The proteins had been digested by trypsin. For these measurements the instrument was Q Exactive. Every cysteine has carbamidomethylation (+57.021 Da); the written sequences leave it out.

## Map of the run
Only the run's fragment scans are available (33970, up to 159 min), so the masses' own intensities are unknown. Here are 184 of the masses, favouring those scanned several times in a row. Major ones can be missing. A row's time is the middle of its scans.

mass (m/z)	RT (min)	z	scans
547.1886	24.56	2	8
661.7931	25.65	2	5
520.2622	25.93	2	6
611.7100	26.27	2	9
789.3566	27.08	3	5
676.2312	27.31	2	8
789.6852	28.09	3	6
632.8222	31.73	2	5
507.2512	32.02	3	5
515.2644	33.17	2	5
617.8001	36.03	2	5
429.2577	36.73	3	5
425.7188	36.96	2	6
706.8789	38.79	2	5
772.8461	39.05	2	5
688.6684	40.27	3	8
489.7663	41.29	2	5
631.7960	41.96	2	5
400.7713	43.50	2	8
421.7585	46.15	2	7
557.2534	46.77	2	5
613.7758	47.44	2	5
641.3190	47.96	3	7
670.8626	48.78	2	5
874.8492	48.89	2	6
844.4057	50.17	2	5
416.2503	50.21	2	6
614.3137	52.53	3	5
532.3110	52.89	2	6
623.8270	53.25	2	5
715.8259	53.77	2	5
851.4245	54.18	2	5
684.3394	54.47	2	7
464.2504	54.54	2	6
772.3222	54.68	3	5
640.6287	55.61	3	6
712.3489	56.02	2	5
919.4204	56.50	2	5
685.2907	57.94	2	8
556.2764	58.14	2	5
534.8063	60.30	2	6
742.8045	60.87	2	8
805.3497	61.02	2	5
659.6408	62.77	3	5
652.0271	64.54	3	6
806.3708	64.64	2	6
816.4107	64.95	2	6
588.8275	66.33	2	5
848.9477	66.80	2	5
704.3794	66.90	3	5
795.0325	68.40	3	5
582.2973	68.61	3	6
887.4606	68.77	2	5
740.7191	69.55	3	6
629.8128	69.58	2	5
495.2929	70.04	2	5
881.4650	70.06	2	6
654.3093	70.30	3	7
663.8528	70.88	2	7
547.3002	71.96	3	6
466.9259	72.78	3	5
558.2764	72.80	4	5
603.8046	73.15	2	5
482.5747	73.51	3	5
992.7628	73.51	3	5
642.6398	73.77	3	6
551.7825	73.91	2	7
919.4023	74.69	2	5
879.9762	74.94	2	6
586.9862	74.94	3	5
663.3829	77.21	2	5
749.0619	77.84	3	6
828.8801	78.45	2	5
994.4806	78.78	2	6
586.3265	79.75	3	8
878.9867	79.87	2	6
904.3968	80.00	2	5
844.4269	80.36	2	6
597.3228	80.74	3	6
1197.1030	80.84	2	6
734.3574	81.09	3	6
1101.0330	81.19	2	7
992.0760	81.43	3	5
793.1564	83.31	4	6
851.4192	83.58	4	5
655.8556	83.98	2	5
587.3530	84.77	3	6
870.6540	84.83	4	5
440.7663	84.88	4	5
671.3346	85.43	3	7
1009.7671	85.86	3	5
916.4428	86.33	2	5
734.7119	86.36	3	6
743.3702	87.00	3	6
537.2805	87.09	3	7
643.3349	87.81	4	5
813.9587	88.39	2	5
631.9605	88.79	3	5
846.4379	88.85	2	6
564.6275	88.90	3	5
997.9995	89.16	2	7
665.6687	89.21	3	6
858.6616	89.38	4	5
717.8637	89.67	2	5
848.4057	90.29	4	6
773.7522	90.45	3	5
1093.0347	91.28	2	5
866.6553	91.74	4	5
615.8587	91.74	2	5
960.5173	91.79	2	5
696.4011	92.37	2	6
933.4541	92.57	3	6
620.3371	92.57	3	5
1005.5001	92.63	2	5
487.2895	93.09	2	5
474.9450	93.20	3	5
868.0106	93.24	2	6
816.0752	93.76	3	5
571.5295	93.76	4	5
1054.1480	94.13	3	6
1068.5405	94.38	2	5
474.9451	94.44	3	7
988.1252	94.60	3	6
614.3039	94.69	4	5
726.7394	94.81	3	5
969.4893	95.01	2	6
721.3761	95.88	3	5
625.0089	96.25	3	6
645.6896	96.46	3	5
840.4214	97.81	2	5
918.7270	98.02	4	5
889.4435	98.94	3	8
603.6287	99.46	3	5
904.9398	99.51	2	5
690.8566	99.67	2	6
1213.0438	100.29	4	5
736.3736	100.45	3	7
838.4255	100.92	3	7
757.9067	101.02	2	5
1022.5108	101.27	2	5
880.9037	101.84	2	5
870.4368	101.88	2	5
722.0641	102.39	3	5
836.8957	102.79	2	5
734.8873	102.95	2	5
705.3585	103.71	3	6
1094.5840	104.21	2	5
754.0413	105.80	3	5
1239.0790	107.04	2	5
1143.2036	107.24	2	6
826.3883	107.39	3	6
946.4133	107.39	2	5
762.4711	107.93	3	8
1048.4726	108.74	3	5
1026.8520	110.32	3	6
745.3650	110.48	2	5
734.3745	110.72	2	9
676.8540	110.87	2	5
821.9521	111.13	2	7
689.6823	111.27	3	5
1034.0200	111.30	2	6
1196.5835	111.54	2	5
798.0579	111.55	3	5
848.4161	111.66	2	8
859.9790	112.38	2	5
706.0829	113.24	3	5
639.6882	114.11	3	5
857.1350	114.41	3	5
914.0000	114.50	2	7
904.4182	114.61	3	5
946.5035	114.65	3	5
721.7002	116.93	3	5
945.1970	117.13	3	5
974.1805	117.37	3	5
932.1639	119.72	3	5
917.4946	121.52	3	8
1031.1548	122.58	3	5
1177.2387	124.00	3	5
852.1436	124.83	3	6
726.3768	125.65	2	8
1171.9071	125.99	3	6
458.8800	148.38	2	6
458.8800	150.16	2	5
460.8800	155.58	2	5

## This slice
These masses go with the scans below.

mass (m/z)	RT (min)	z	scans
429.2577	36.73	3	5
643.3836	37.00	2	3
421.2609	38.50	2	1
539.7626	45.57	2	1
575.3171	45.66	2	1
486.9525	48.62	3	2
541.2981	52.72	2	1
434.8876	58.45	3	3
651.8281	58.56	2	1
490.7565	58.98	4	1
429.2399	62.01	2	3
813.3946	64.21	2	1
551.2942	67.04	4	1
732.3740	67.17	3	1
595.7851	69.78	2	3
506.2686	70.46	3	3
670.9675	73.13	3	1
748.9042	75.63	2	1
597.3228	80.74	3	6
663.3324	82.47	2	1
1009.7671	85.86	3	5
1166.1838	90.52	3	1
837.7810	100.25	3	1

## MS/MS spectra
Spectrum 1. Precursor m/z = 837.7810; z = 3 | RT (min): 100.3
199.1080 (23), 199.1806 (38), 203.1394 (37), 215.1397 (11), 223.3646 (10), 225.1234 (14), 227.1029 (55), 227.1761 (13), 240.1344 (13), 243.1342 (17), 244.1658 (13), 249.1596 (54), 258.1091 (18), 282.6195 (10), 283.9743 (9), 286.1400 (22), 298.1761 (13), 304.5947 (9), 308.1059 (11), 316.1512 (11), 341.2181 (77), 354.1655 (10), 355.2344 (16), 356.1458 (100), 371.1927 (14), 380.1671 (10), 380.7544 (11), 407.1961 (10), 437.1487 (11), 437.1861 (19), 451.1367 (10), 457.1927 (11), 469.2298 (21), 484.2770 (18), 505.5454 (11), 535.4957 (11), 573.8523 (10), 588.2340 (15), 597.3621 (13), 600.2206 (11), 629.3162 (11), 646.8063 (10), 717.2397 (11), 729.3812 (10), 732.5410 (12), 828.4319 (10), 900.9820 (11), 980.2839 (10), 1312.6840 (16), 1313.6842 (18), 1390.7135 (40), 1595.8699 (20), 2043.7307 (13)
Ions assigned: a2 at 199.1806; y2 at 203.1394; b2 at 227.1761; b3 at 355.2344; b4 at 484.2770; b5 at 597.3621; b11 at 1312.6840; b11 iso1 at 1313.6842; b14 at 1595.8699
Putative peptide: ILQELKPTMEELGLSTPEELGLA
Assignment confidence: 90%
Lower-ranked matches: none found

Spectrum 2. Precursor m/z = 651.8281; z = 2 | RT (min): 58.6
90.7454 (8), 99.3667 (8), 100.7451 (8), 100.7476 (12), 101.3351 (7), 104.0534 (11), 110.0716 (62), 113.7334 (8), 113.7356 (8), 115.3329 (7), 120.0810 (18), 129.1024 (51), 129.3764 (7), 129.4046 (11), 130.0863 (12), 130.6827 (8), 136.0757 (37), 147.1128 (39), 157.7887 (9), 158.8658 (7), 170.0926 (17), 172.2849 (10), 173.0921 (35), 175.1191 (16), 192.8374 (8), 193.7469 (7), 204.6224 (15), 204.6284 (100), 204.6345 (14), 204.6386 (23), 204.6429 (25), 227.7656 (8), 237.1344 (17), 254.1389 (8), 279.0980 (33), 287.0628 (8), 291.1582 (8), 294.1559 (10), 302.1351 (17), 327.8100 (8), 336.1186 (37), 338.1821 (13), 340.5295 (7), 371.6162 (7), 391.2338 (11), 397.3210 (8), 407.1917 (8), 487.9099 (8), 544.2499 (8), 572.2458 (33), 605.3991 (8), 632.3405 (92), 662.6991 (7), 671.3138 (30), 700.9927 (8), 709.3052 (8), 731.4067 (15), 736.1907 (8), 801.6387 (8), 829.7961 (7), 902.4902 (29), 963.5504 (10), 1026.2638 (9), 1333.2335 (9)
Ions assigned: Imm-H at 110.0716; Imm-F at 120.0810; y1-H2O at 129.1024; y1-NH3 at 130.0863; Imm-Y at 136.0757; y1 at 147.1128; b2 at 279.0980; int. GVH at 294.1559; b3 at 336.1186; y3 at 391.2338; a5 at 544.2499; b5 at 572.2458; y6 at 632.3405; b6 at 671.3138; y7 at 731.4067
Putative peptide: YDGVHVPGSPFK
Assignment confidence: 99%
Lower-ranked matches: none found

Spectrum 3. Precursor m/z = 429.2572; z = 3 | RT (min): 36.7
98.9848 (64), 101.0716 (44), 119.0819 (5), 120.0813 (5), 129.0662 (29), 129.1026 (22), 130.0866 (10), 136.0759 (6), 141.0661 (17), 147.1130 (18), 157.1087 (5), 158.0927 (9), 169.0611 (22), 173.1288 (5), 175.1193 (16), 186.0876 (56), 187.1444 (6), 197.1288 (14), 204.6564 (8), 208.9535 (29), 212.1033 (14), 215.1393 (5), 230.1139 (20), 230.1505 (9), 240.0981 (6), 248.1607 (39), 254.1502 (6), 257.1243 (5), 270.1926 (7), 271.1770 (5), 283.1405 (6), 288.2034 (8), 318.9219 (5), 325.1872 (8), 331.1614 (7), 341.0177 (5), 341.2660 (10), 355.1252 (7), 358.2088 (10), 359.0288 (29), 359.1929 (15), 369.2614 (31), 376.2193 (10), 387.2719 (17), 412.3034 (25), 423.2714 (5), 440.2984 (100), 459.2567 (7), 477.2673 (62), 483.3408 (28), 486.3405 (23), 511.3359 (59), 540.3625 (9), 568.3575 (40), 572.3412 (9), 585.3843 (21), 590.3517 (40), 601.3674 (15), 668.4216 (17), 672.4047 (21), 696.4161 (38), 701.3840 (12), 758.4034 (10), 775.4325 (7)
Ions assigned: Imm-Q at 101.0716; int. AG at 129.0662; y1-H2O at 129.1026; y1-NH3 at 130.0866; y1 at 147.1130; int. GQ-CO at 158.0927; int. GQ at 186.0876; int. LT-CO at 187.1444; int. LT-H2O at 197.1288; int. TQ-H2O at 212.1033; int. LT at 215.1393; int. TQ at 230.1139; y2-H2O at 230.1505; y2 at 248.1607; int. AGQ at 257.1243; b2 at 270.1926; int. TQT at 331.1614; a3 at 341.2660; y3-H2O at 358.2088; y3-NH3 at 359.1929; b3 at 369.2614; y3 at 376.2193; a4 at 412.3034; b4-NH3 at 423.2714; b4 at 440.2984; y9²⁺ at 459.2567; y4 at 477.2673; a5 at 483.3408; b5 at 511.3359; a6 at 540.3625; b6 at 568.3575; y5-H2O at 572.3412; y5 at 590.3517; a7 at 668.4216; b7 at 696.4161; y6-NH3 at 701.3840; y7-NH3 at 758.4034; y7 at 775.4325
Putative peptide: RLVAAGQLTQTK
Assignment confidence: 99%
Lower-ranked matches: none found

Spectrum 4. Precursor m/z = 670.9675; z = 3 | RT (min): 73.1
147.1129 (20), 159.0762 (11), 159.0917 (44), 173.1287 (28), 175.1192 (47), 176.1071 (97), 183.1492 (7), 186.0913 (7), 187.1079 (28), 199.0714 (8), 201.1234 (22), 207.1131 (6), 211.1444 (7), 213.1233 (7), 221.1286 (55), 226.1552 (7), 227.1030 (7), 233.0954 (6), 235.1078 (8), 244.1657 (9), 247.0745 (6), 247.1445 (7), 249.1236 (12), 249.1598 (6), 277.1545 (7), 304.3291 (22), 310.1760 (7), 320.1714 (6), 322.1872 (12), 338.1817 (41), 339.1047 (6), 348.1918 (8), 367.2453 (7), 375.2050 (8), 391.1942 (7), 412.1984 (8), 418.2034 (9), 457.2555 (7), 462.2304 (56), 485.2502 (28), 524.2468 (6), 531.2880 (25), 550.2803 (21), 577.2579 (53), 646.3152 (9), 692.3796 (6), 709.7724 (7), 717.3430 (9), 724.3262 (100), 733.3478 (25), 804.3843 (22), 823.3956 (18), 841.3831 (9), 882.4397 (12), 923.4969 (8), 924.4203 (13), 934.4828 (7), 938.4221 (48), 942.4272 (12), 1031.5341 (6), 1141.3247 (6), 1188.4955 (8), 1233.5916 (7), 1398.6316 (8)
Ions assigned: int. AS at 159.0762; a2 at 173.1287; y1 at 175.1192; b2 at 201.1234; int. TM at 233.0954; int. MD at 247.0745; int. VF at 247.1445; b3-H2O at 320.1714; b3 at 338.1817; y3 at 391.1942; y7²⁺ at 412.1984; a4 at 457.2555; y4 at 462.2304; b4 at 485.2502; y5 at 577.2579; y6 at 724.3262; y7 at 823.3956; b8 at 841.3831; b9-H2O at 924.4203; y8 at 938.4221; b9 at 942.4272; b11 at 1188.4955
Putative peptide: TVHFPSGDTMDVFDASER
Assignment confidence: 99%
Lower-ranked matches: none found
Further peaks fit a co-eluting peptide: FTPLRPYEGFASDLNER (3+, m/z 671.33): b2 at 249.1236; y3 at 418.2034; y4 at 531.2880; y5 at 646.3152; y6 at 733.3478; y7 at 804.3843

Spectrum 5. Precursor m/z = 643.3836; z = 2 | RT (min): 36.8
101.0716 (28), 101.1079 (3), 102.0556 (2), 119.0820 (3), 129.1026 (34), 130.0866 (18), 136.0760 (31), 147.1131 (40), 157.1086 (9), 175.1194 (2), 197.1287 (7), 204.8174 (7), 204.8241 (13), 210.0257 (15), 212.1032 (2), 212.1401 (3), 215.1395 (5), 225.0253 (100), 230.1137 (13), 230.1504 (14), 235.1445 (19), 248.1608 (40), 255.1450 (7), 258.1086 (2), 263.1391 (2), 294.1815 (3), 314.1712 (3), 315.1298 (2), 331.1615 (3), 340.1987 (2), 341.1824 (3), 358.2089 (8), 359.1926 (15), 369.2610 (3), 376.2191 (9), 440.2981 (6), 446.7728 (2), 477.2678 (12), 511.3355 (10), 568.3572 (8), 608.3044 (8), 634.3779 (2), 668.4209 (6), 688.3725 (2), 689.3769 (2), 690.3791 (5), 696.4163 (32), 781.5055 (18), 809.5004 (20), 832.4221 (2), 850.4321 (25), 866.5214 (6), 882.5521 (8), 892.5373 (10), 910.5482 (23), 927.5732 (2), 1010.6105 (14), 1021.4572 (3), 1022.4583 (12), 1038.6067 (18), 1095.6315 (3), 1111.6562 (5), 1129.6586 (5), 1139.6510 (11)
Same neutral mass as scan 3, in a different charge state and at about the same time. The peaks in common include that scan's b4, b5, b6, b7, y1, y2, y3 and y4.
Ions assigned: Imm-Q at 101.0716; Imm-K at 101.1079; y1-H2O at 129.1026; y1-NH3 at 130.0866; y1 at 147.1131; int. LT-H2O at 197.1287; int. TQ-H2O at 212.1032; int. LT at 215.1395; int. TQ at 230.1137; y2-H2O at 230.1504; y2 at 248.1608; int. TQT at 331.1615; b7-NH3²⁺ at 340.1987; y3-H2O at 358.2089; y3-NH3 at 359.1926; b3 at 369.2610; y3 at 376.2191; b4 at 440.2981; b9-H2O²⁺ at 446.7728; y4 at 477.2678; b5 at 511.3355; b6 at 568.3572; precursor-H2O²⁺ at 634.3779; a7 at 668.4209; b7 at 696.4163; a8 at 781.5055; b8 at 809.5004; a9 at 882.5521; b9-H2O at 892.5373; b9 at 910.5482; a10 at 1010.6105; b10 at 1038.6067; y11-H2O at 1111.6562; y11 at 1129.6586; b11 at 1139.6510
Putative peptide: RLVAAGQLTQTK
Assignment confidence: 99%
Lower-ranked matches: none found

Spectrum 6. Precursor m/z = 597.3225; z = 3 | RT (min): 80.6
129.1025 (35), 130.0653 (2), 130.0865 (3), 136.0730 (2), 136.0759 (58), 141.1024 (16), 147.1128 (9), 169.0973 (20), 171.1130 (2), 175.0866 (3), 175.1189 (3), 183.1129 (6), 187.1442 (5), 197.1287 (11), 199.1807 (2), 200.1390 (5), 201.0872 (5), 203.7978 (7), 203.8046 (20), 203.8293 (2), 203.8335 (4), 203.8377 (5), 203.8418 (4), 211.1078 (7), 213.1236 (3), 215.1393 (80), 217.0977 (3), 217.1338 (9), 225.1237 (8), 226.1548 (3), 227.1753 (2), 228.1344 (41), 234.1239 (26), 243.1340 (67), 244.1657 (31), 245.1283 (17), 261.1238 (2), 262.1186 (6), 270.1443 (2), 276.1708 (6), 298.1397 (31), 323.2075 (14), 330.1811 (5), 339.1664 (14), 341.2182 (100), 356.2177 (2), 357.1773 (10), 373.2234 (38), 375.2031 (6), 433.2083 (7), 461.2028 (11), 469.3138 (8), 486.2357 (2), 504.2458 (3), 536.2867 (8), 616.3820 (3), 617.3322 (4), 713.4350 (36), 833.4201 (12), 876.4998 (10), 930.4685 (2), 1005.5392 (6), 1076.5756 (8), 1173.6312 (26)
Ions assigned: -
Putative peptide: unassigned

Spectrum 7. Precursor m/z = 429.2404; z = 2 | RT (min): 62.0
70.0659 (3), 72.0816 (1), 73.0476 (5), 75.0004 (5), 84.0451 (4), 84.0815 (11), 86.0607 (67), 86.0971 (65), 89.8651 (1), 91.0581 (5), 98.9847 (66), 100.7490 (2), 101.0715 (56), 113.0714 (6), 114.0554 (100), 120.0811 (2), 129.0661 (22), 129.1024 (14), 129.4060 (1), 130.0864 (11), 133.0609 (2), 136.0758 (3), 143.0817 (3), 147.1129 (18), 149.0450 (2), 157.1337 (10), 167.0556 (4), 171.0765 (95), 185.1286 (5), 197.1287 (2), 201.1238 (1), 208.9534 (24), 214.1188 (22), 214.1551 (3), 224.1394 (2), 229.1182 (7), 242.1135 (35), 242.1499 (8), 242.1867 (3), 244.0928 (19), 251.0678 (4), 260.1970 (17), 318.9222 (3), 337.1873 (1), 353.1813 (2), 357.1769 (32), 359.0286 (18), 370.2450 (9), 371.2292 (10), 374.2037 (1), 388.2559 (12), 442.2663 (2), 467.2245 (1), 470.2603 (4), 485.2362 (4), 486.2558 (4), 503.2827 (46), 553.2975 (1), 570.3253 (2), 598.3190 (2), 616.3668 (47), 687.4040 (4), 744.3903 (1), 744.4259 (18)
Ions assigned: Imm-Q-NH3 at 84.0451; Imm-K-NH3 at 84.0815; a1 at 86.0607; Imm-L/I at 86.0971; Imm-Q at 101.0715; b1 at 114.0554; int. GA at 129.0661; y1-H2O at 129.1024; y1-NH3 at 130.0864; a2 at 143.0817; y1 at 147.1129; int. AL-CO at 157.1337; b2 at 171.0765; int. AL at 185.1286; int. LD-CO at 201.1238; a3 at 214.1188; int. QL-CO at 214.1551; int. LD at 229.1182; b3 at 242.1135; int. QL at 242.1499; y2-H2O at 242.1867; int. DQ at 244.0928; y2 at 260.1970; b4-H2O at 337.1873; int. LDQ at 357.1769; y3-H2O at 370.2450; y3-NH3 at 371.2292; y3 at 388.2559; int. LDQL at 470.2603; y4-NH3 at 486.2558; y4 at 503.2827; y5 at 616.3668; y6 at 687.4040; y7 at 744.4259
Putative peptide: [+42.0106]-AGALDQLK
Assignment confidence: 99%
Lower-ranked matches: none found

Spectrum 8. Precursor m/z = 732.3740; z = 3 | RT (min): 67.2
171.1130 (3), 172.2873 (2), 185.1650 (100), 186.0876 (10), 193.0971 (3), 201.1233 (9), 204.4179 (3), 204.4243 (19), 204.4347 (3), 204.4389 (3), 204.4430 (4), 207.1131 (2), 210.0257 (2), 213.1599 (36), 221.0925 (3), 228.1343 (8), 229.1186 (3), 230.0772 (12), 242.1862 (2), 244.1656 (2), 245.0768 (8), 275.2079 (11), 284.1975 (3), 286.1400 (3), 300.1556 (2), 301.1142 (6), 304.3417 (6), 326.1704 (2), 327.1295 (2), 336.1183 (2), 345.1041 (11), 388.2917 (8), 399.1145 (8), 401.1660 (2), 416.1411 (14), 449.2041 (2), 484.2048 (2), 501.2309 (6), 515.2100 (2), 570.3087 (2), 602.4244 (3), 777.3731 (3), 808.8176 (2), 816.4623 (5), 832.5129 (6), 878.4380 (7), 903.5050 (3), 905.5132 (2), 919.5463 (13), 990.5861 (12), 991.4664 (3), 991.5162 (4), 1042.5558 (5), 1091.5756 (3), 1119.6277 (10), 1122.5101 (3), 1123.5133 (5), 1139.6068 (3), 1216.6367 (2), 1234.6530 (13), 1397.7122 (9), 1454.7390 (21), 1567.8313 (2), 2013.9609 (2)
Ions assigned: int. VA at 171.1130; a2 at 185.1650; int. AN at 186.0876; int. GY-CO at 193.0971; int. DL-CO at 201.1233; b2 at 213.1599; int. GY at 221.0925; int. DL at 229.1186; int. ND at 230.0772; int. LK at 242.1862; int. DE at 245.0768; y2 at 275.2079; b3 at 284.1975; int. DLG at 286.1400; int. AND at 301.1142; int. GYD at 336.1183; int. NDD at 345.1041; y3 at 388.2917; int. DDLG at 401.1660; int. ANDD at 416.1411; int. DLGY at 449.2041; y5 at 602.4244; y7 at 832.5129; y8 at 919.5463; y9 at 990.5861; y10 at 1119.6277; y11-H2O at 1216.6367; y11 at 1234.6530; y12 at 1397.7122; y13 at 1454.7390; y14 at 1567.8313
Putative peptide: IVANDDLGYDEASTETLLKK
Assignment confidence: 99%
Lower-ranked matches: none found

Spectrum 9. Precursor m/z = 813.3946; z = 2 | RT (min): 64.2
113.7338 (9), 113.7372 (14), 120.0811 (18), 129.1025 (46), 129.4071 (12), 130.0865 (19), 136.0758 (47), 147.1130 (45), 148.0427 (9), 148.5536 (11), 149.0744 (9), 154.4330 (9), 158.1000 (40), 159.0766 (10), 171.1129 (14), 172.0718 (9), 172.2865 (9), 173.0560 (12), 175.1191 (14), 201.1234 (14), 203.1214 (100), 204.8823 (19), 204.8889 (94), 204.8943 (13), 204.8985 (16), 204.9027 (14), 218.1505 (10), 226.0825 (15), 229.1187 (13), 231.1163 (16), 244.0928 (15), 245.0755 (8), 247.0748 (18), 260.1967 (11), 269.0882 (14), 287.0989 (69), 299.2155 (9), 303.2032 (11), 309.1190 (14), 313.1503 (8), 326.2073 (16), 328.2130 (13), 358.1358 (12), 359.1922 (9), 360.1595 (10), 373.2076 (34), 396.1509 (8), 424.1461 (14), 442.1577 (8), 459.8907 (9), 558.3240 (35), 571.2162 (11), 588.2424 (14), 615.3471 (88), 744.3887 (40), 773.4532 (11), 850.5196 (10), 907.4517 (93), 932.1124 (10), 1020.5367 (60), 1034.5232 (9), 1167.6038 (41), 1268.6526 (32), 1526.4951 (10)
Ions assigned: Imm-F at 120.0811; y1-H2O at 129.1025; y1-NH3 at 130.0865; Imm-Y at 136.0758; y1 at 147.1130; int. GT at 159.0766; int. GN at 172.0718; b2 at 173.0560; b3-H2O at 269.0882; b3 at 287.0989; y3 at 303.2032; int. GPGT at 313.1503; b4 at 358.1358; b5-NH3 at 442.1577; y6 at 558.3240; b6-H2O at 588.2424; y7 at 615.3471; y8 at 744.3887; y9 at 907.4517; y10 at 1020.5367; y11 at 1167.6038; y12 at 1268.6526
Putative peptide: N[+0.9840]GNATFLYEGPGTGVK
Assignment confidence: 70%
Lower-ranked matches: NGN[+0.9840]ATFLYEGPGTGVK, 30%

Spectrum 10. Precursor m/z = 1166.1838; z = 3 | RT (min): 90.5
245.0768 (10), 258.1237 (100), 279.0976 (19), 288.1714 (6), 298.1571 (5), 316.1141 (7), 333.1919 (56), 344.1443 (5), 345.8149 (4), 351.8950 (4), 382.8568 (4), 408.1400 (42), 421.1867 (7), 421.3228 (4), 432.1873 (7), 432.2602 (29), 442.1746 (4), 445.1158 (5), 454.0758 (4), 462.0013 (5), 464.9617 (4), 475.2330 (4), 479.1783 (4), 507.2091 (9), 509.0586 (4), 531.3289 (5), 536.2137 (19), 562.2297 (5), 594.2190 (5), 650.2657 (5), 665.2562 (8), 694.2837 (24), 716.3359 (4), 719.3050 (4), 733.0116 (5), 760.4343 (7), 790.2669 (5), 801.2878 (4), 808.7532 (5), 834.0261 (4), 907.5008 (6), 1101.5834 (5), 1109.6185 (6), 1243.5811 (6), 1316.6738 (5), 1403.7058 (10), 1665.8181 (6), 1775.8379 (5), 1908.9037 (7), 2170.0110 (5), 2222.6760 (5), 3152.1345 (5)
Ions assigned: int. DE at 245.0768; b2 at 258.1237; int. YD at 279.0976; y2 at 333.1919; int. DEV at 344.1443; int. YDE at 408.1400; b3 at 421.1867; int. PGYN at 432.1873; y3 at 432.2602; int. YDEV at 507.2091; y4 at 531.3289; b4 at 536.2137; int. WYDE at 594.2190; b5 at 665.2562; int. PGYNFD at 694.2837; y6 at 760.4343; y7 at 907.5008; y9 at 1101.5834; y23²⁺ at 1243.5811; y12 at 1316.6738; y13 at 1403.7058; y17-NH3 at 1775.8379
Putative peptide: AWYDEVCSPGYNFDQGGFSGGTGHFTQVVWK
Assignment confidence: 90%
Lower-ranked matches: none found

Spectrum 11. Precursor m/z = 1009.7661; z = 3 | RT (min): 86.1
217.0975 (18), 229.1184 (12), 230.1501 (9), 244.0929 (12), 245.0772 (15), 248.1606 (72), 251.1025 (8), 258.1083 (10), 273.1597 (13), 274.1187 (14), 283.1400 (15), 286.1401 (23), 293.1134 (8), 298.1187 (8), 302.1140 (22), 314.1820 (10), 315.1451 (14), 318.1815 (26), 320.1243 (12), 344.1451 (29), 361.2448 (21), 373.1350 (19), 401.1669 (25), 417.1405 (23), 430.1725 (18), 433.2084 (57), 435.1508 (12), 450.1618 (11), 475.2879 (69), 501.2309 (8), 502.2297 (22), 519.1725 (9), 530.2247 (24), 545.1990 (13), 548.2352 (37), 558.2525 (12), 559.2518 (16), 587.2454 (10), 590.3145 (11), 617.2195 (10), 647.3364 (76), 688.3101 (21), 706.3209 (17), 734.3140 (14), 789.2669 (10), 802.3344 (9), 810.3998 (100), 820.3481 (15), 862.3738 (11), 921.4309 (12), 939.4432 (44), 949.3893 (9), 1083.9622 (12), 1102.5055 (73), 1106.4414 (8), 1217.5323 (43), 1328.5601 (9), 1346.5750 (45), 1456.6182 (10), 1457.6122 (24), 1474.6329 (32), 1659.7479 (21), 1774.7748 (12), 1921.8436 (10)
Ions assigned: -
Putative peptide: none found

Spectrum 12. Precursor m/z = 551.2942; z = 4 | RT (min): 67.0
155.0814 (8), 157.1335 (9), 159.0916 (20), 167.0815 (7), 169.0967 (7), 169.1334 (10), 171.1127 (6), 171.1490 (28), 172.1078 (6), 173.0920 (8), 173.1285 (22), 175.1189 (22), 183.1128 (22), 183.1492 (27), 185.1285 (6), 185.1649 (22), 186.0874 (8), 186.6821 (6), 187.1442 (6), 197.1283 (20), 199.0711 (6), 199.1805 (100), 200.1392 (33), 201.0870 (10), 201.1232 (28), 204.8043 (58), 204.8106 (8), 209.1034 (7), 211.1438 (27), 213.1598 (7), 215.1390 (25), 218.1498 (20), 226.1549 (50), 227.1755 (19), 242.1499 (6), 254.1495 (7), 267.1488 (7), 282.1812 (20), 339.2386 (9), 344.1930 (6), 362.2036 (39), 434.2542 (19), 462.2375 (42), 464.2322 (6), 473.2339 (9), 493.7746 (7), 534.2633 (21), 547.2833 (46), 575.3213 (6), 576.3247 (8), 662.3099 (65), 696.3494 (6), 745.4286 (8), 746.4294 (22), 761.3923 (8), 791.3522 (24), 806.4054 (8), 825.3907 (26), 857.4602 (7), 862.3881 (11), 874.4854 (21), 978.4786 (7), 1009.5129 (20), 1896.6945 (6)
Ions assigned: y4-NH3²⁺ at 173.0920; a2 at 183.1492; y2-H2O at 200.1392; y2-NH3 at 201.1232; b2 at 211.1438; y2 at 218.1498; b3 at 339.2386; y4-H2O at 344.1930; y4 at 362.2036; y5-NH3 at 473.2339; b9²⁺ at 493.7746; int. PADLH at 534.2633; y6 at 547.2833; y7 at 662.3099; y8 at 791.3522; y9 at 862.3881
Putative peptide: LPKPADLHNLLQAEDGQGSAK
Assignment confidence: 90%
Lower-ranked matches: none found

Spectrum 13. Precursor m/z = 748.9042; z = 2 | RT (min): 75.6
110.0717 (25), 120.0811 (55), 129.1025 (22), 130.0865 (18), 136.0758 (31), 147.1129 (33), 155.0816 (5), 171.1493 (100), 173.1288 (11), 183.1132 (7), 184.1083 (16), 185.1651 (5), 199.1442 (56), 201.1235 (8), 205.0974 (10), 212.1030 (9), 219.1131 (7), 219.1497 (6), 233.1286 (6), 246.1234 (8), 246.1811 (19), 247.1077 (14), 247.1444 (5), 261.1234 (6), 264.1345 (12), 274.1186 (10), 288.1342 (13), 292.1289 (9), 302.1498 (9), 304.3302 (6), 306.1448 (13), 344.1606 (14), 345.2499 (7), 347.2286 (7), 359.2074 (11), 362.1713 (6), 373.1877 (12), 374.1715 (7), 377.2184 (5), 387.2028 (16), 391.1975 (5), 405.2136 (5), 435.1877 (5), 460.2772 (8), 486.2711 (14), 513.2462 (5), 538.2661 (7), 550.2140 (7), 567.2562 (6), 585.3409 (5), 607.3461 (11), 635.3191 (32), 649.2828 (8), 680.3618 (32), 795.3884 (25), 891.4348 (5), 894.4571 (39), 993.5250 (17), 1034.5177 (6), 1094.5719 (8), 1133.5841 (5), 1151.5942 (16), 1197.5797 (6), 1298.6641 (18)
Ions assigned: Imm-F at 120.0811; y1-H2O at 129.1025; y1-NH3 at 130.0865; Imm-Y at 136.0758; y1 at 147.1129; a2 at 171.1493; b2 at 199.1442; int. FG at 205.0974; int. VF-CO at 219.1497; y2 at 246.1811; int. VF at 247.1444; int. FGS-H2O at 274.1186; int. FGS at 292.1289; y3 at 345.2499; int. VFGS at 391.1975; int. GYDV at 435.1877; y4 at 460.2772; y6 at 680.3618; y10 at 1094.5719; y11-H2O at 1133.5841; y11 at 1151.5942; y12 at 1298.6641
Putative peptide: VVFGSVVEGYDVVK
Assignment confidence: 99%
Lower-ranked matches: none found

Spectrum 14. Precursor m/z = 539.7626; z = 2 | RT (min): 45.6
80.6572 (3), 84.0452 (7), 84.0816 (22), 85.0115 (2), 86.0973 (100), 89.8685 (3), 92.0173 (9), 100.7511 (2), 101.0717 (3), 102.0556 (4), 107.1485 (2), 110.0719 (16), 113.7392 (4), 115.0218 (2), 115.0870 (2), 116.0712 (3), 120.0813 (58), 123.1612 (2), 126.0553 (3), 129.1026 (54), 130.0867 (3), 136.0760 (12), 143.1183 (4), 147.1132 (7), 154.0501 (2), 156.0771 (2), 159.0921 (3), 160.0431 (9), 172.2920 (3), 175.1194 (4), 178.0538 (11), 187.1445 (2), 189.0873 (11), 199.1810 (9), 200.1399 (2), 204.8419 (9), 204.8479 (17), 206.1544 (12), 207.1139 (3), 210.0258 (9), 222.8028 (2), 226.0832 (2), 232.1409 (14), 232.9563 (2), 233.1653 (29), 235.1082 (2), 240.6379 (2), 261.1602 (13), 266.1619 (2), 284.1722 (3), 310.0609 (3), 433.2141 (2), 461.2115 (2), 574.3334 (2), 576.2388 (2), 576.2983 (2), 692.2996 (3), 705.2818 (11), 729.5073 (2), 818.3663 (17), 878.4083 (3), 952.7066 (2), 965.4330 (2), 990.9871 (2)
Ions assigned: Imm-E-H2O at 84.0452; Imm-L/I at 86.0973; Imm-E at 102.0556; Imm-F at 120.0813; y1 at 175.1194; y2 at 232.1409; a2 at 233.1653; b2 at 261.1602; y4 at 461.2115; y5 at 576.2388; y6 at 705.2818; y7 at 818.3663; y8 at 965.4330
Putative peptide: IFIEDNDGR
Assignment confidence: 99%
Lower-ranked matches: none found

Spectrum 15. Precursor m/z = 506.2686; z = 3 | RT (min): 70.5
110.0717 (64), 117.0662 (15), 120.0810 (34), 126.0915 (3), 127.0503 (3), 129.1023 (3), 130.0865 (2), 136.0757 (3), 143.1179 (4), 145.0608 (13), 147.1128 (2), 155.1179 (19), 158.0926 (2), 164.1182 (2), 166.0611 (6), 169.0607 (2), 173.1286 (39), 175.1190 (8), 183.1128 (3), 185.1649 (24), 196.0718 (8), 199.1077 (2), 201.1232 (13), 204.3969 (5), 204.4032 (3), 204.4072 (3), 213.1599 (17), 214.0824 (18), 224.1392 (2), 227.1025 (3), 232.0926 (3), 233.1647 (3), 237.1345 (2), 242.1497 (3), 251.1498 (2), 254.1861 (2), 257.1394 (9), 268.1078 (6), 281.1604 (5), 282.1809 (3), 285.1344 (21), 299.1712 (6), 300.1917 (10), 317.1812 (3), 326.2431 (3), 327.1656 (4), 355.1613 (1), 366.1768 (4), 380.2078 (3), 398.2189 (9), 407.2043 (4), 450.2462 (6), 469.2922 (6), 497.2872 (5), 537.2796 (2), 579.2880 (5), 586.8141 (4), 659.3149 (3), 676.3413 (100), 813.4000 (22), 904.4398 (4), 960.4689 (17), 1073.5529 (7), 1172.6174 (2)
Ions assigned: Imm-H at 110.0717; a2 at 117.0662; Imm-F at 120.0810; b2-H2O at 127.0503; b2 at 145.0608; y1-NH3 at 158.0926; int. SI-CO at 173.1286; y1 at 175.1190; int. SI-H2O at 183.1128; int. IV-CO at 185.1649; int. PE-CO at 199.1077; int. SI at 201.1232; int. IV at 213.1599; b3-H2O at 214.0824; int. PE at 227.1025; b3 at 232.0926; int. FH-CO at 257.1394; int. SIV-H2O at 282.1809; int. FH at 285.1344; int. SIV at 300.1917; int. IVL at 326.2431; b4-H2O at 327.1656; int. PEQ at 355.1613; int. LFH at 398.2189; y6²⁺ at 407.2043; y3 at 450.2462; int. VLFH at 497.2872; y8²⁺ at 537.2796; y4 at 579.2880; y9²⁺ at 586.8141; y5-NH3 at 659.3149; y5 at 676.3413; y6 at 813.4000; y7 at 960.4689; y8 at 1073.5529; y9 at 1172.6174
Putative peptide: GSSIVLFHPEQFR
Assignment confidence: 99%
Lower-ranked matches: none found

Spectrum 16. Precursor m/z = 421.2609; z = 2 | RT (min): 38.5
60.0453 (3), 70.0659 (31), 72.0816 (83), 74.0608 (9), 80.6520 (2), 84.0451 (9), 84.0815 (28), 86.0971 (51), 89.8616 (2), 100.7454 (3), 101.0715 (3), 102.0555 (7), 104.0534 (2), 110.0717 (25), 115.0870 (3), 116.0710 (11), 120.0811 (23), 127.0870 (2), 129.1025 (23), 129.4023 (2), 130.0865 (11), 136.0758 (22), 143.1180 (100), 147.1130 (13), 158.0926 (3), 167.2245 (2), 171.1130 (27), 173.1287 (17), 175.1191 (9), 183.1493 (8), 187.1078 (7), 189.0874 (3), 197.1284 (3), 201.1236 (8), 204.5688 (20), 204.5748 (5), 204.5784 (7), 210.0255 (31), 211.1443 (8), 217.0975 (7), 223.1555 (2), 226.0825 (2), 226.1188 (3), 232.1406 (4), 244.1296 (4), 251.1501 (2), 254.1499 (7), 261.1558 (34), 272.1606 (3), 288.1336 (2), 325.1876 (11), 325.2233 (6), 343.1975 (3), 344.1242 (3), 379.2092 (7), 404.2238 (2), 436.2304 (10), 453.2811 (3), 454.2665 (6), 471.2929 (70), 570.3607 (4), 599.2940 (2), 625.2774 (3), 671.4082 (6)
Ions assigned: Imm-P at 70.0659; Imm-V at 72.0816; Imm-T at 74.0608; Imm-K-NH3 at 84.0815; Imm-L/I at 86.0971; y1-H2O at 129.1025; y1-NH3 at 130.0865; a2 at 143.1180; y1 at 147.1130; b2 at 171.1130; int. VT-CO at 173.1287; int. PI-CO at 183.1493; int. VP at 197.1284; int. VT at 201.1236; int. PI at 211.1443; y2-NH3 at 244.1296; b3-H2O at 254.1499; y2 at 261.1558; b3 at 272.1606; int. PIN at 325.1876; y4-H2O at 453.2811; y4-NH3 at 454.2665; y4 at 471.2929; y5 at 570.3607; y6 at 671.4082
Putative peptide: AVTVPINK
Assignment confidence: 99%
Lower-ranked matches: none found

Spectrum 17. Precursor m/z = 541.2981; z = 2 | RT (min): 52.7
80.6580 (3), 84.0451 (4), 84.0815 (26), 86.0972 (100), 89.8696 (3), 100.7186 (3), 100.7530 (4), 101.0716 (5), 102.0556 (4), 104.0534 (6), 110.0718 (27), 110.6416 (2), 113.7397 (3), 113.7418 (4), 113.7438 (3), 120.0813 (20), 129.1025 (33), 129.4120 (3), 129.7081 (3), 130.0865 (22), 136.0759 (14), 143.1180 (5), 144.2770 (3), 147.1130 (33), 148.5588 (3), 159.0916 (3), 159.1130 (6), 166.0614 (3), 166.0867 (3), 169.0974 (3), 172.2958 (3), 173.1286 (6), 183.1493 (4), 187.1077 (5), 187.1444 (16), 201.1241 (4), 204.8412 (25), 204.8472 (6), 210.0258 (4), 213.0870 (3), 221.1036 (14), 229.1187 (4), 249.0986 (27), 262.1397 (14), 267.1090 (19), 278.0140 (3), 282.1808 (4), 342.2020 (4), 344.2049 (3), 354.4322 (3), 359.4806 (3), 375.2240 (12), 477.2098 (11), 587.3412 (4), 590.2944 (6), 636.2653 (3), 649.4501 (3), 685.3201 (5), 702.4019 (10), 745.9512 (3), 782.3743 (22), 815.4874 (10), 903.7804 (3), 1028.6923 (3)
Ions assigned: Imm-E-H2O at 84.0451; Imm-K-NH3 at 84.0815; Imm-L/I at 86.0972; a1 at 102.0556; Imm-H at 110.0718; y1-H2O at 129.1025; y1-NH3 at 130.0865; y1 at 147.1130; int. ID-CO at 201.1241; int. ID at 229.1187; b2-H2O at 249.0986; y2 at 262.1397; b2 at 267.1090; int. IDL at 342.2020; y3 at 375.2240; b4-H2O at 477.2098; b5-H2O at 590.2944; y6 at 702.4019; y7 at 815.4874
Putative peptide: EHIDLVLDK
Assignment confidence: 99%
Lower-ranked matches: none found

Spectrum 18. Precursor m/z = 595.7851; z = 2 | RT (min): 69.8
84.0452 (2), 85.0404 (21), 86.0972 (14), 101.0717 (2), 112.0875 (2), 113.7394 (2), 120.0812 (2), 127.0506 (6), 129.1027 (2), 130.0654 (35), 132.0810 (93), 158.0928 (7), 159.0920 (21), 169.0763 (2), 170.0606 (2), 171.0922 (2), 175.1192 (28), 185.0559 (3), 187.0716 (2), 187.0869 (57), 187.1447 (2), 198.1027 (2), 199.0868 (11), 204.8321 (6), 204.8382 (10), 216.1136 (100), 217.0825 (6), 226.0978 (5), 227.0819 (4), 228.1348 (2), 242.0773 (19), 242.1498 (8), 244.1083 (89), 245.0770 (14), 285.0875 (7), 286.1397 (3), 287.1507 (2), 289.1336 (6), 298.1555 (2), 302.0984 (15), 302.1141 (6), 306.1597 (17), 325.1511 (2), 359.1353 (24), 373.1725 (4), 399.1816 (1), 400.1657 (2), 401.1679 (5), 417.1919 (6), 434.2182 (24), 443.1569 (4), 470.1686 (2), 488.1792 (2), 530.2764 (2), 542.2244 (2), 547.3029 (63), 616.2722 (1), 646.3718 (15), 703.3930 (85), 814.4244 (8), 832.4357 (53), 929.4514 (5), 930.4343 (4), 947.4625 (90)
Ions assigned: Imm-E-H2O at 84.0452; Imm-L/I at 86.0972; Imm-Q at 101.0717; Imm-R-NH3 at 112.0875; y1-NH3 at 158.0928; Imm-W at 159.0920; y1 at 175.1192; int. EG at 187.0716; a2 at 216.1136; int. DE-CO at 217.0825; b2-H2O at 226.0978; int. LQ at 242.1498; b2 at 244.1083; int. DE at 245.0770; int. EGV at 286.1397; y2-NH3 at 289.1336; int. DEG at 302.0984; int. WD at 302.1141; y2 at 306.1597; b3 at 359.1353; int. DEGV at 401.1679; y3-NH3 at 417.1919; y3 at 434.2182; b4-H2O at 470.1686; b4 at 488.1792; y4-NH3 at 530.2764; y4 at 547.3029; y5 at 646.3718; y6 at 703.3930; y7-H2O at 814.4244; y7 at 832.4357; y8-H2O at 929.4514; y8-NH3 at 930.4343; y8 at 947.4625
Putative peptide: GWDEGVLQMR
Assignment confidence: 99%
Lower-ranked matches: none found

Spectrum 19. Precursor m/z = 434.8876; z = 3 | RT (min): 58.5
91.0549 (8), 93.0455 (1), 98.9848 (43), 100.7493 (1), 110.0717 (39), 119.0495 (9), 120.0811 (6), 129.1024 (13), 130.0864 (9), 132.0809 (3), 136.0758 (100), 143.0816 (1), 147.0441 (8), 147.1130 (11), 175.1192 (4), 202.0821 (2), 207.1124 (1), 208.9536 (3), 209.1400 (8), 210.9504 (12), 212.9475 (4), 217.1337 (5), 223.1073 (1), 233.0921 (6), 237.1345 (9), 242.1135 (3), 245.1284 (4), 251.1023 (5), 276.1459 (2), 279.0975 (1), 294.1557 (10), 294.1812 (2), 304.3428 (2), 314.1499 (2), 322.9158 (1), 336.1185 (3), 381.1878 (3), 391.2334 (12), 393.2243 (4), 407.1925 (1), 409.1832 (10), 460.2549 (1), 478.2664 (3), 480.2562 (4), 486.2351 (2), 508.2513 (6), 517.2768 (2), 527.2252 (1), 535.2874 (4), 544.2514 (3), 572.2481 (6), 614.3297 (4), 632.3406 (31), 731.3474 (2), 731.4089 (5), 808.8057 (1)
Same neutral mass as scan 2, in a different charge state and at about the same time. Recurring here: that scan's b2, b3, b5, y1, y3, y6 and y7.
Ions assigned: Imm-H at 110.0717; Imm-F at 120.0811; y1-H2O at 129.1024; y1-NH3 at 130.0864; Imm-Y at 136.0758; y1 at 147.1130; int. VH-CO at 209.1400; int. PF-CO at 217.1337; int. VH at 237.1345; int. PGS at 242.1135; int. PF at 245.1284; a2 at 251.1023; b2 at 279.0975; int. GVH at 294.1557; y2 at 294.1812; b3 at 336.1185; y3 at 391.2334; int. GVHV at 393.2243; int. DGVH at 409.1832; y4-H2O at 460.2549; y4 at 478.2664; int. PGSPF at 486.2351; y5-H2O at 517.2768; y5 at 535.2874; a5 at 544.2514; b5 at 572.2481; y6-H2O at 614.3297; y6 at 632.3406; y7 at 731.4089
Putative peptide: YDGVHVPGSPFK
Assignment confidence: 99%
Lower-ranked matches: none found

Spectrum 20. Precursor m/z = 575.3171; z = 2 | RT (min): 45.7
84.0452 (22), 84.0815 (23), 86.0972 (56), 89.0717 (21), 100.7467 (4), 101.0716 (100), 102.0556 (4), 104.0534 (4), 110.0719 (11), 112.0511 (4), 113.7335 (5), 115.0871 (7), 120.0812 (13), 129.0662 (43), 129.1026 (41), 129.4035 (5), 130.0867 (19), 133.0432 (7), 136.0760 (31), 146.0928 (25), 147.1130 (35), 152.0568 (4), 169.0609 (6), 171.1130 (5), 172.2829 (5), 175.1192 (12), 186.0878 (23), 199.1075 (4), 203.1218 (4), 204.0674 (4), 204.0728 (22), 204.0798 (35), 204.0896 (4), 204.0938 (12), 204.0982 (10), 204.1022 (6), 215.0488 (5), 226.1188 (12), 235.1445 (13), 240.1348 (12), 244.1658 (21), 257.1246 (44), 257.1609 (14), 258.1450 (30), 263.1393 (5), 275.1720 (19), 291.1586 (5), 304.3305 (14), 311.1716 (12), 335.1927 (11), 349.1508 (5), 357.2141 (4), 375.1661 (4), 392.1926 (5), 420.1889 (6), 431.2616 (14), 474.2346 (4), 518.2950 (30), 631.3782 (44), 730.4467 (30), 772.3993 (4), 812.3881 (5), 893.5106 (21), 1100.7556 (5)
Ions assigned: Imm-Q-NH3 at 84.0452; Imm-K-NH3 at 84.0815; Imm-L/I at 86.0972; a2 at 101.0716; b2 at 129.0662; y1-H2O at 129.1026; y1-NH3 at 130.0867; Imm-Y at 136.0760; y1 at 147.1130; int. GQ at 186.0878; int. YV-CO at 235.1445; b3 at 257.1246; y2-H2O at 257.1609; y2-NH3 at 258.1450; int. YV at 263.1393; y2 at 275.1720; int. GQY at 349.1508; y3-NH3 at 357.2141; a4 at 392.1926; b4 at 420.1889; y4 at 431.2616; y5 at 518.2950; y6 at 631.3782; y7 at 730.4467; y8 at 893.5106
Putative peptide: AGQYVLSGVQK
Assignment confidence: 99%
Lower-ranked matches: none found

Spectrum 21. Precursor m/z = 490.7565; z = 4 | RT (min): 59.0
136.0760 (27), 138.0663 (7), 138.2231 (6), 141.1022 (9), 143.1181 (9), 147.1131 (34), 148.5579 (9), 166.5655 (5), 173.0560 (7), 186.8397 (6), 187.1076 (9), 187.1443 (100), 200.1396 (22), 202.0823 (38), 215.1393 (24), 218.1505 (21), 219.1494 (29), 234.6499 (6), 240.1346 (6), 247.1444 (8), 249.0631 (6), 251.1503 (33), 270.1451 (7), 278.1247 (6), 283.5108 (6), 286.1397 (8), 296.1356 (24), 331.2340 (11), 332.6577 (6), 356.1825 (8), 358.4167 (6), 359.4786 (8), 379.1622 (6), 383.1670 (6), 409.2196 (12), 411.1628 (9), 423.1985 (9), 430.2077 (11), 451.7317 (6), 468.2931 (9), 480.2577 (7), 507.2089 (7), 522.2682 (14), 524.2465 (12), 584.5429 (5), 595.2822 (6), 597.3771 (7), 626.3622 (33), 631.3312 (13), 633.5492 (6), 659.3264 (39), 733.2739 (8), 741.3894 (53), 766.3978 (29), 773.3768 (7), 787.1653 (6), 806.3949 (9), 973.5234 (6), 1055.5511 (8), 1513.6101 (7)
Ions assigned: y1 at 147.1131; b2 at 173.0560; y2-H2O at 200.1396; y2 at 218.1505; y4²⁺ at 234.6499; int. GTH-H2O at 278.1247; b3 at 286.1397; int. GTH at 296.1356; y3 at 331.2340; int. GTHL at 409.2196; int. DGTH at 411.1628; b4 at 423.1985; y4 at 468.2931; y13³⁺ at 480.2577; b5 at 522.2682; y6 at 626.3622; a6 at 631.3312; b6 at 659.3264; y7 at 741.3894; b7 at 806.3949; y10 at 1055.5511
Putative peptide: DGLHVHFVSNIDGTHLAK
Assignment confidence: 99%
Lower-ranked matches: none found

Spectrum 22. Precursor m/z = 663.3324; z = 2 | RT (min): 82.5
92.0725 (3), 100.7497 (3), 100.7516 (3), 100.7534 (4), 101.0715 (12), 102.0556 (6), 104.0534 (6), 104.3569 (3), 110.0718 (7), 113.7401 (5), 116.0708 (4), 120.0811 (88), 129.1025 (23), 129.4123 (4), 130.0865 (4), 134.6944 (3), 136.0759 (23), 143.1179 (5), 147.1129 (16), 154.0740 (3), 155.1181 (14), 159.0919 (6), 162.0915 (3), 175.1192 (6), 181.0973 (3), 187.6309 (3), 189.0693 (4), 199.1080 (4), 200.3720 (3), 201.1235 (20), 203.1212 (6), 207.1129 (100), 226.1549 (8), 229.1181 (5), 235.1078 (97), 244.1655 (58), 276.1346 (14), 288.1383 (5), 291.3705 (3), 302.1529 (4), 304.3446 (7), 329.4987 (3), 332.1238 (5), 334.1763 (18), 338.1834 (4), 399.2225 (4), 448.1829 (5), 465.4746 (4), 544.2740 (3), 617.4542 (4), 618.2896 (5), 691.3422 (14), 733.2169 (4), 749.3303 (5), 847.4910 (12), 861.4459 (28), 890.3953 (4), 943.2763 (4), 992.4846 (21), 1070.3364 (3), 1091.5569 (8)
Ions assigned: Imm-Q at 101.0715; Imm-M at 104.0534; Imm-F at 120.0811; y1-H2O at 129.1025; y1-NH3 at 130.0865; y1 at 147.1129; int. MG at 189.0693; a2 at 207.1129; y2-H2O at 226.1549; b2 at 235.1078; y2 at 244.1655; int. FQ at 276.1346; int. VMG at 288.1383; int. MGL at 302.1529; b3 at 334.1763; int. FQGD at 448.1829; y5 at 544.2740; y6 at 691.3422; y8 at 861.4459; y9 at 992.4846; y10 at 1091.5569
Putative peptide: SFVMGLFQGDPK
Assignment confidence: 99%
Lower-ranked matches: none found

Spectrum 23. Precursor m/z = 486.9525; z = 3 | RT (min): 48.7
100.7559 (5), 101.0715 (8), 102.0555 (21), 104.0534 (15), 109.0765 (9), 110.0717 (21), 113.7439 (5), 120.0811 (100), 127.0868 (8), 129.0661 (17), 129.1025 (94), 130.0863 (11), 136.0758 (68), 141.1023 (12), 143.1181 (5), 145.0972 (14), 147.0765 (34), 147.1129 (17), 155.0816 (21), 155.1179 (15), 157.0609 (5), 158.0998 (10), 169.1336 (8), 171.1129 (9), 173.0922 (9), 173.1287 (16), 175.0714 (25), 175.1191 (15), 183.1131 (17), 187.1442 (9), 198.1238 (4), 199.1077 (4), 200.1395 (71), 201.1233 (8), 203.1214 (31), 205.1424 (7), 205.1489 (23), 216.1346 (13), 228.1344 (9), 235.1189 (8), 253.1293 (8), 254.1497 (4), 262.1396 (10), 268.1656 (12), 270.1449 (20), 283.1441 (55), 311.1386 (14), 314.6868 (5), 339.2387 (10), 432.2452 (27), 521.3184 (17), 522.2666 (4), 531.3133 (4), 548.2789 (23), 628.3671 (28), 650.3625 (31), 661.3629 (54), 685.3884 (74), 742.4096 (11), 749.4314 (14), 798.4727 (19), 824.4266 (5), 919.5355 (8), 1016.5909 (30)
Ions assigned: Imm-E at 102.0555; Imm-F at 120.0811; y1-H2O at 129.1025; y1-NH3 at 130.0863; y1 at 147.1129; a2 at 200.1395; b2 at 228.1344; int. PGL at 268.1656; y4 at 521.3184; y5 at 650.3625; y6 at 749.4314; y8 at 919.5355; y9 at 1016.5909
Putative peptide: NISKPGLVEAFRK
Assignment confidence: 99%
Lower-ranked matches: none found

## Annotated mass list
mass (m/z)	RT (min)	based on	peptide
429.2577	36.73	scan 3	RLVAAGQLTQTK
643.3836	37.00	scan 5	RLVAAGQLTQTK
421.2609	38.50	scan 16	AVTVPINK
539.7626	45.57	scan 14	IFIEDNDGR
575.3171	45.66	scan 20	AGQYVLSGVQK
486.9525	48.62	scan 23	NISKPGLVEAFRK
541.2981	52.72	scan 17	EHIDLVLDK
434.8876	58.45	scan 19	YDGVHVPGSPFK
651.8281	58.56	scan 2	YDGVHVPGSPFK
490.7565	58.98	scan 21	DGLHVHFVSNIDGTHLAK
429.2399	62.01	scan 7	[+42.0106]-AGALDQLK
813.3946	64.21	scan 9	N[+0.9840]GNATFLYEGPGTGVK (site uncertain)
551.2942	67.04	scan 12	LPKPADLHNLLQAEDGQGSAK
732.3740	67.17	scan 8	IVANDDLGYDEASTETLLKK
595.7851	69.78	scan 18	GWDEGVLQMR
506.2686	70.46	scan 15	GSSIVLFHPEQFR
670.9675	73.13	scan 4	TVHFPSGDTMDVFDASER
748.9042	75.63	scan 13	VVFGSVVEGYDVVK
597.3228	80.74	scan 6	unassigned
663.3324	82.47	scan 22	SFVMGLFQGDPK
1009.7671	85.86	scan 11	unassigned
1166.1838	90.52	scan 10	AWYDEVCSPGYNFDQGGFSGGTGHFTQVVWK
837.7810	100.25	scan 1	ILQELKPTMEELGLSTPEELGLA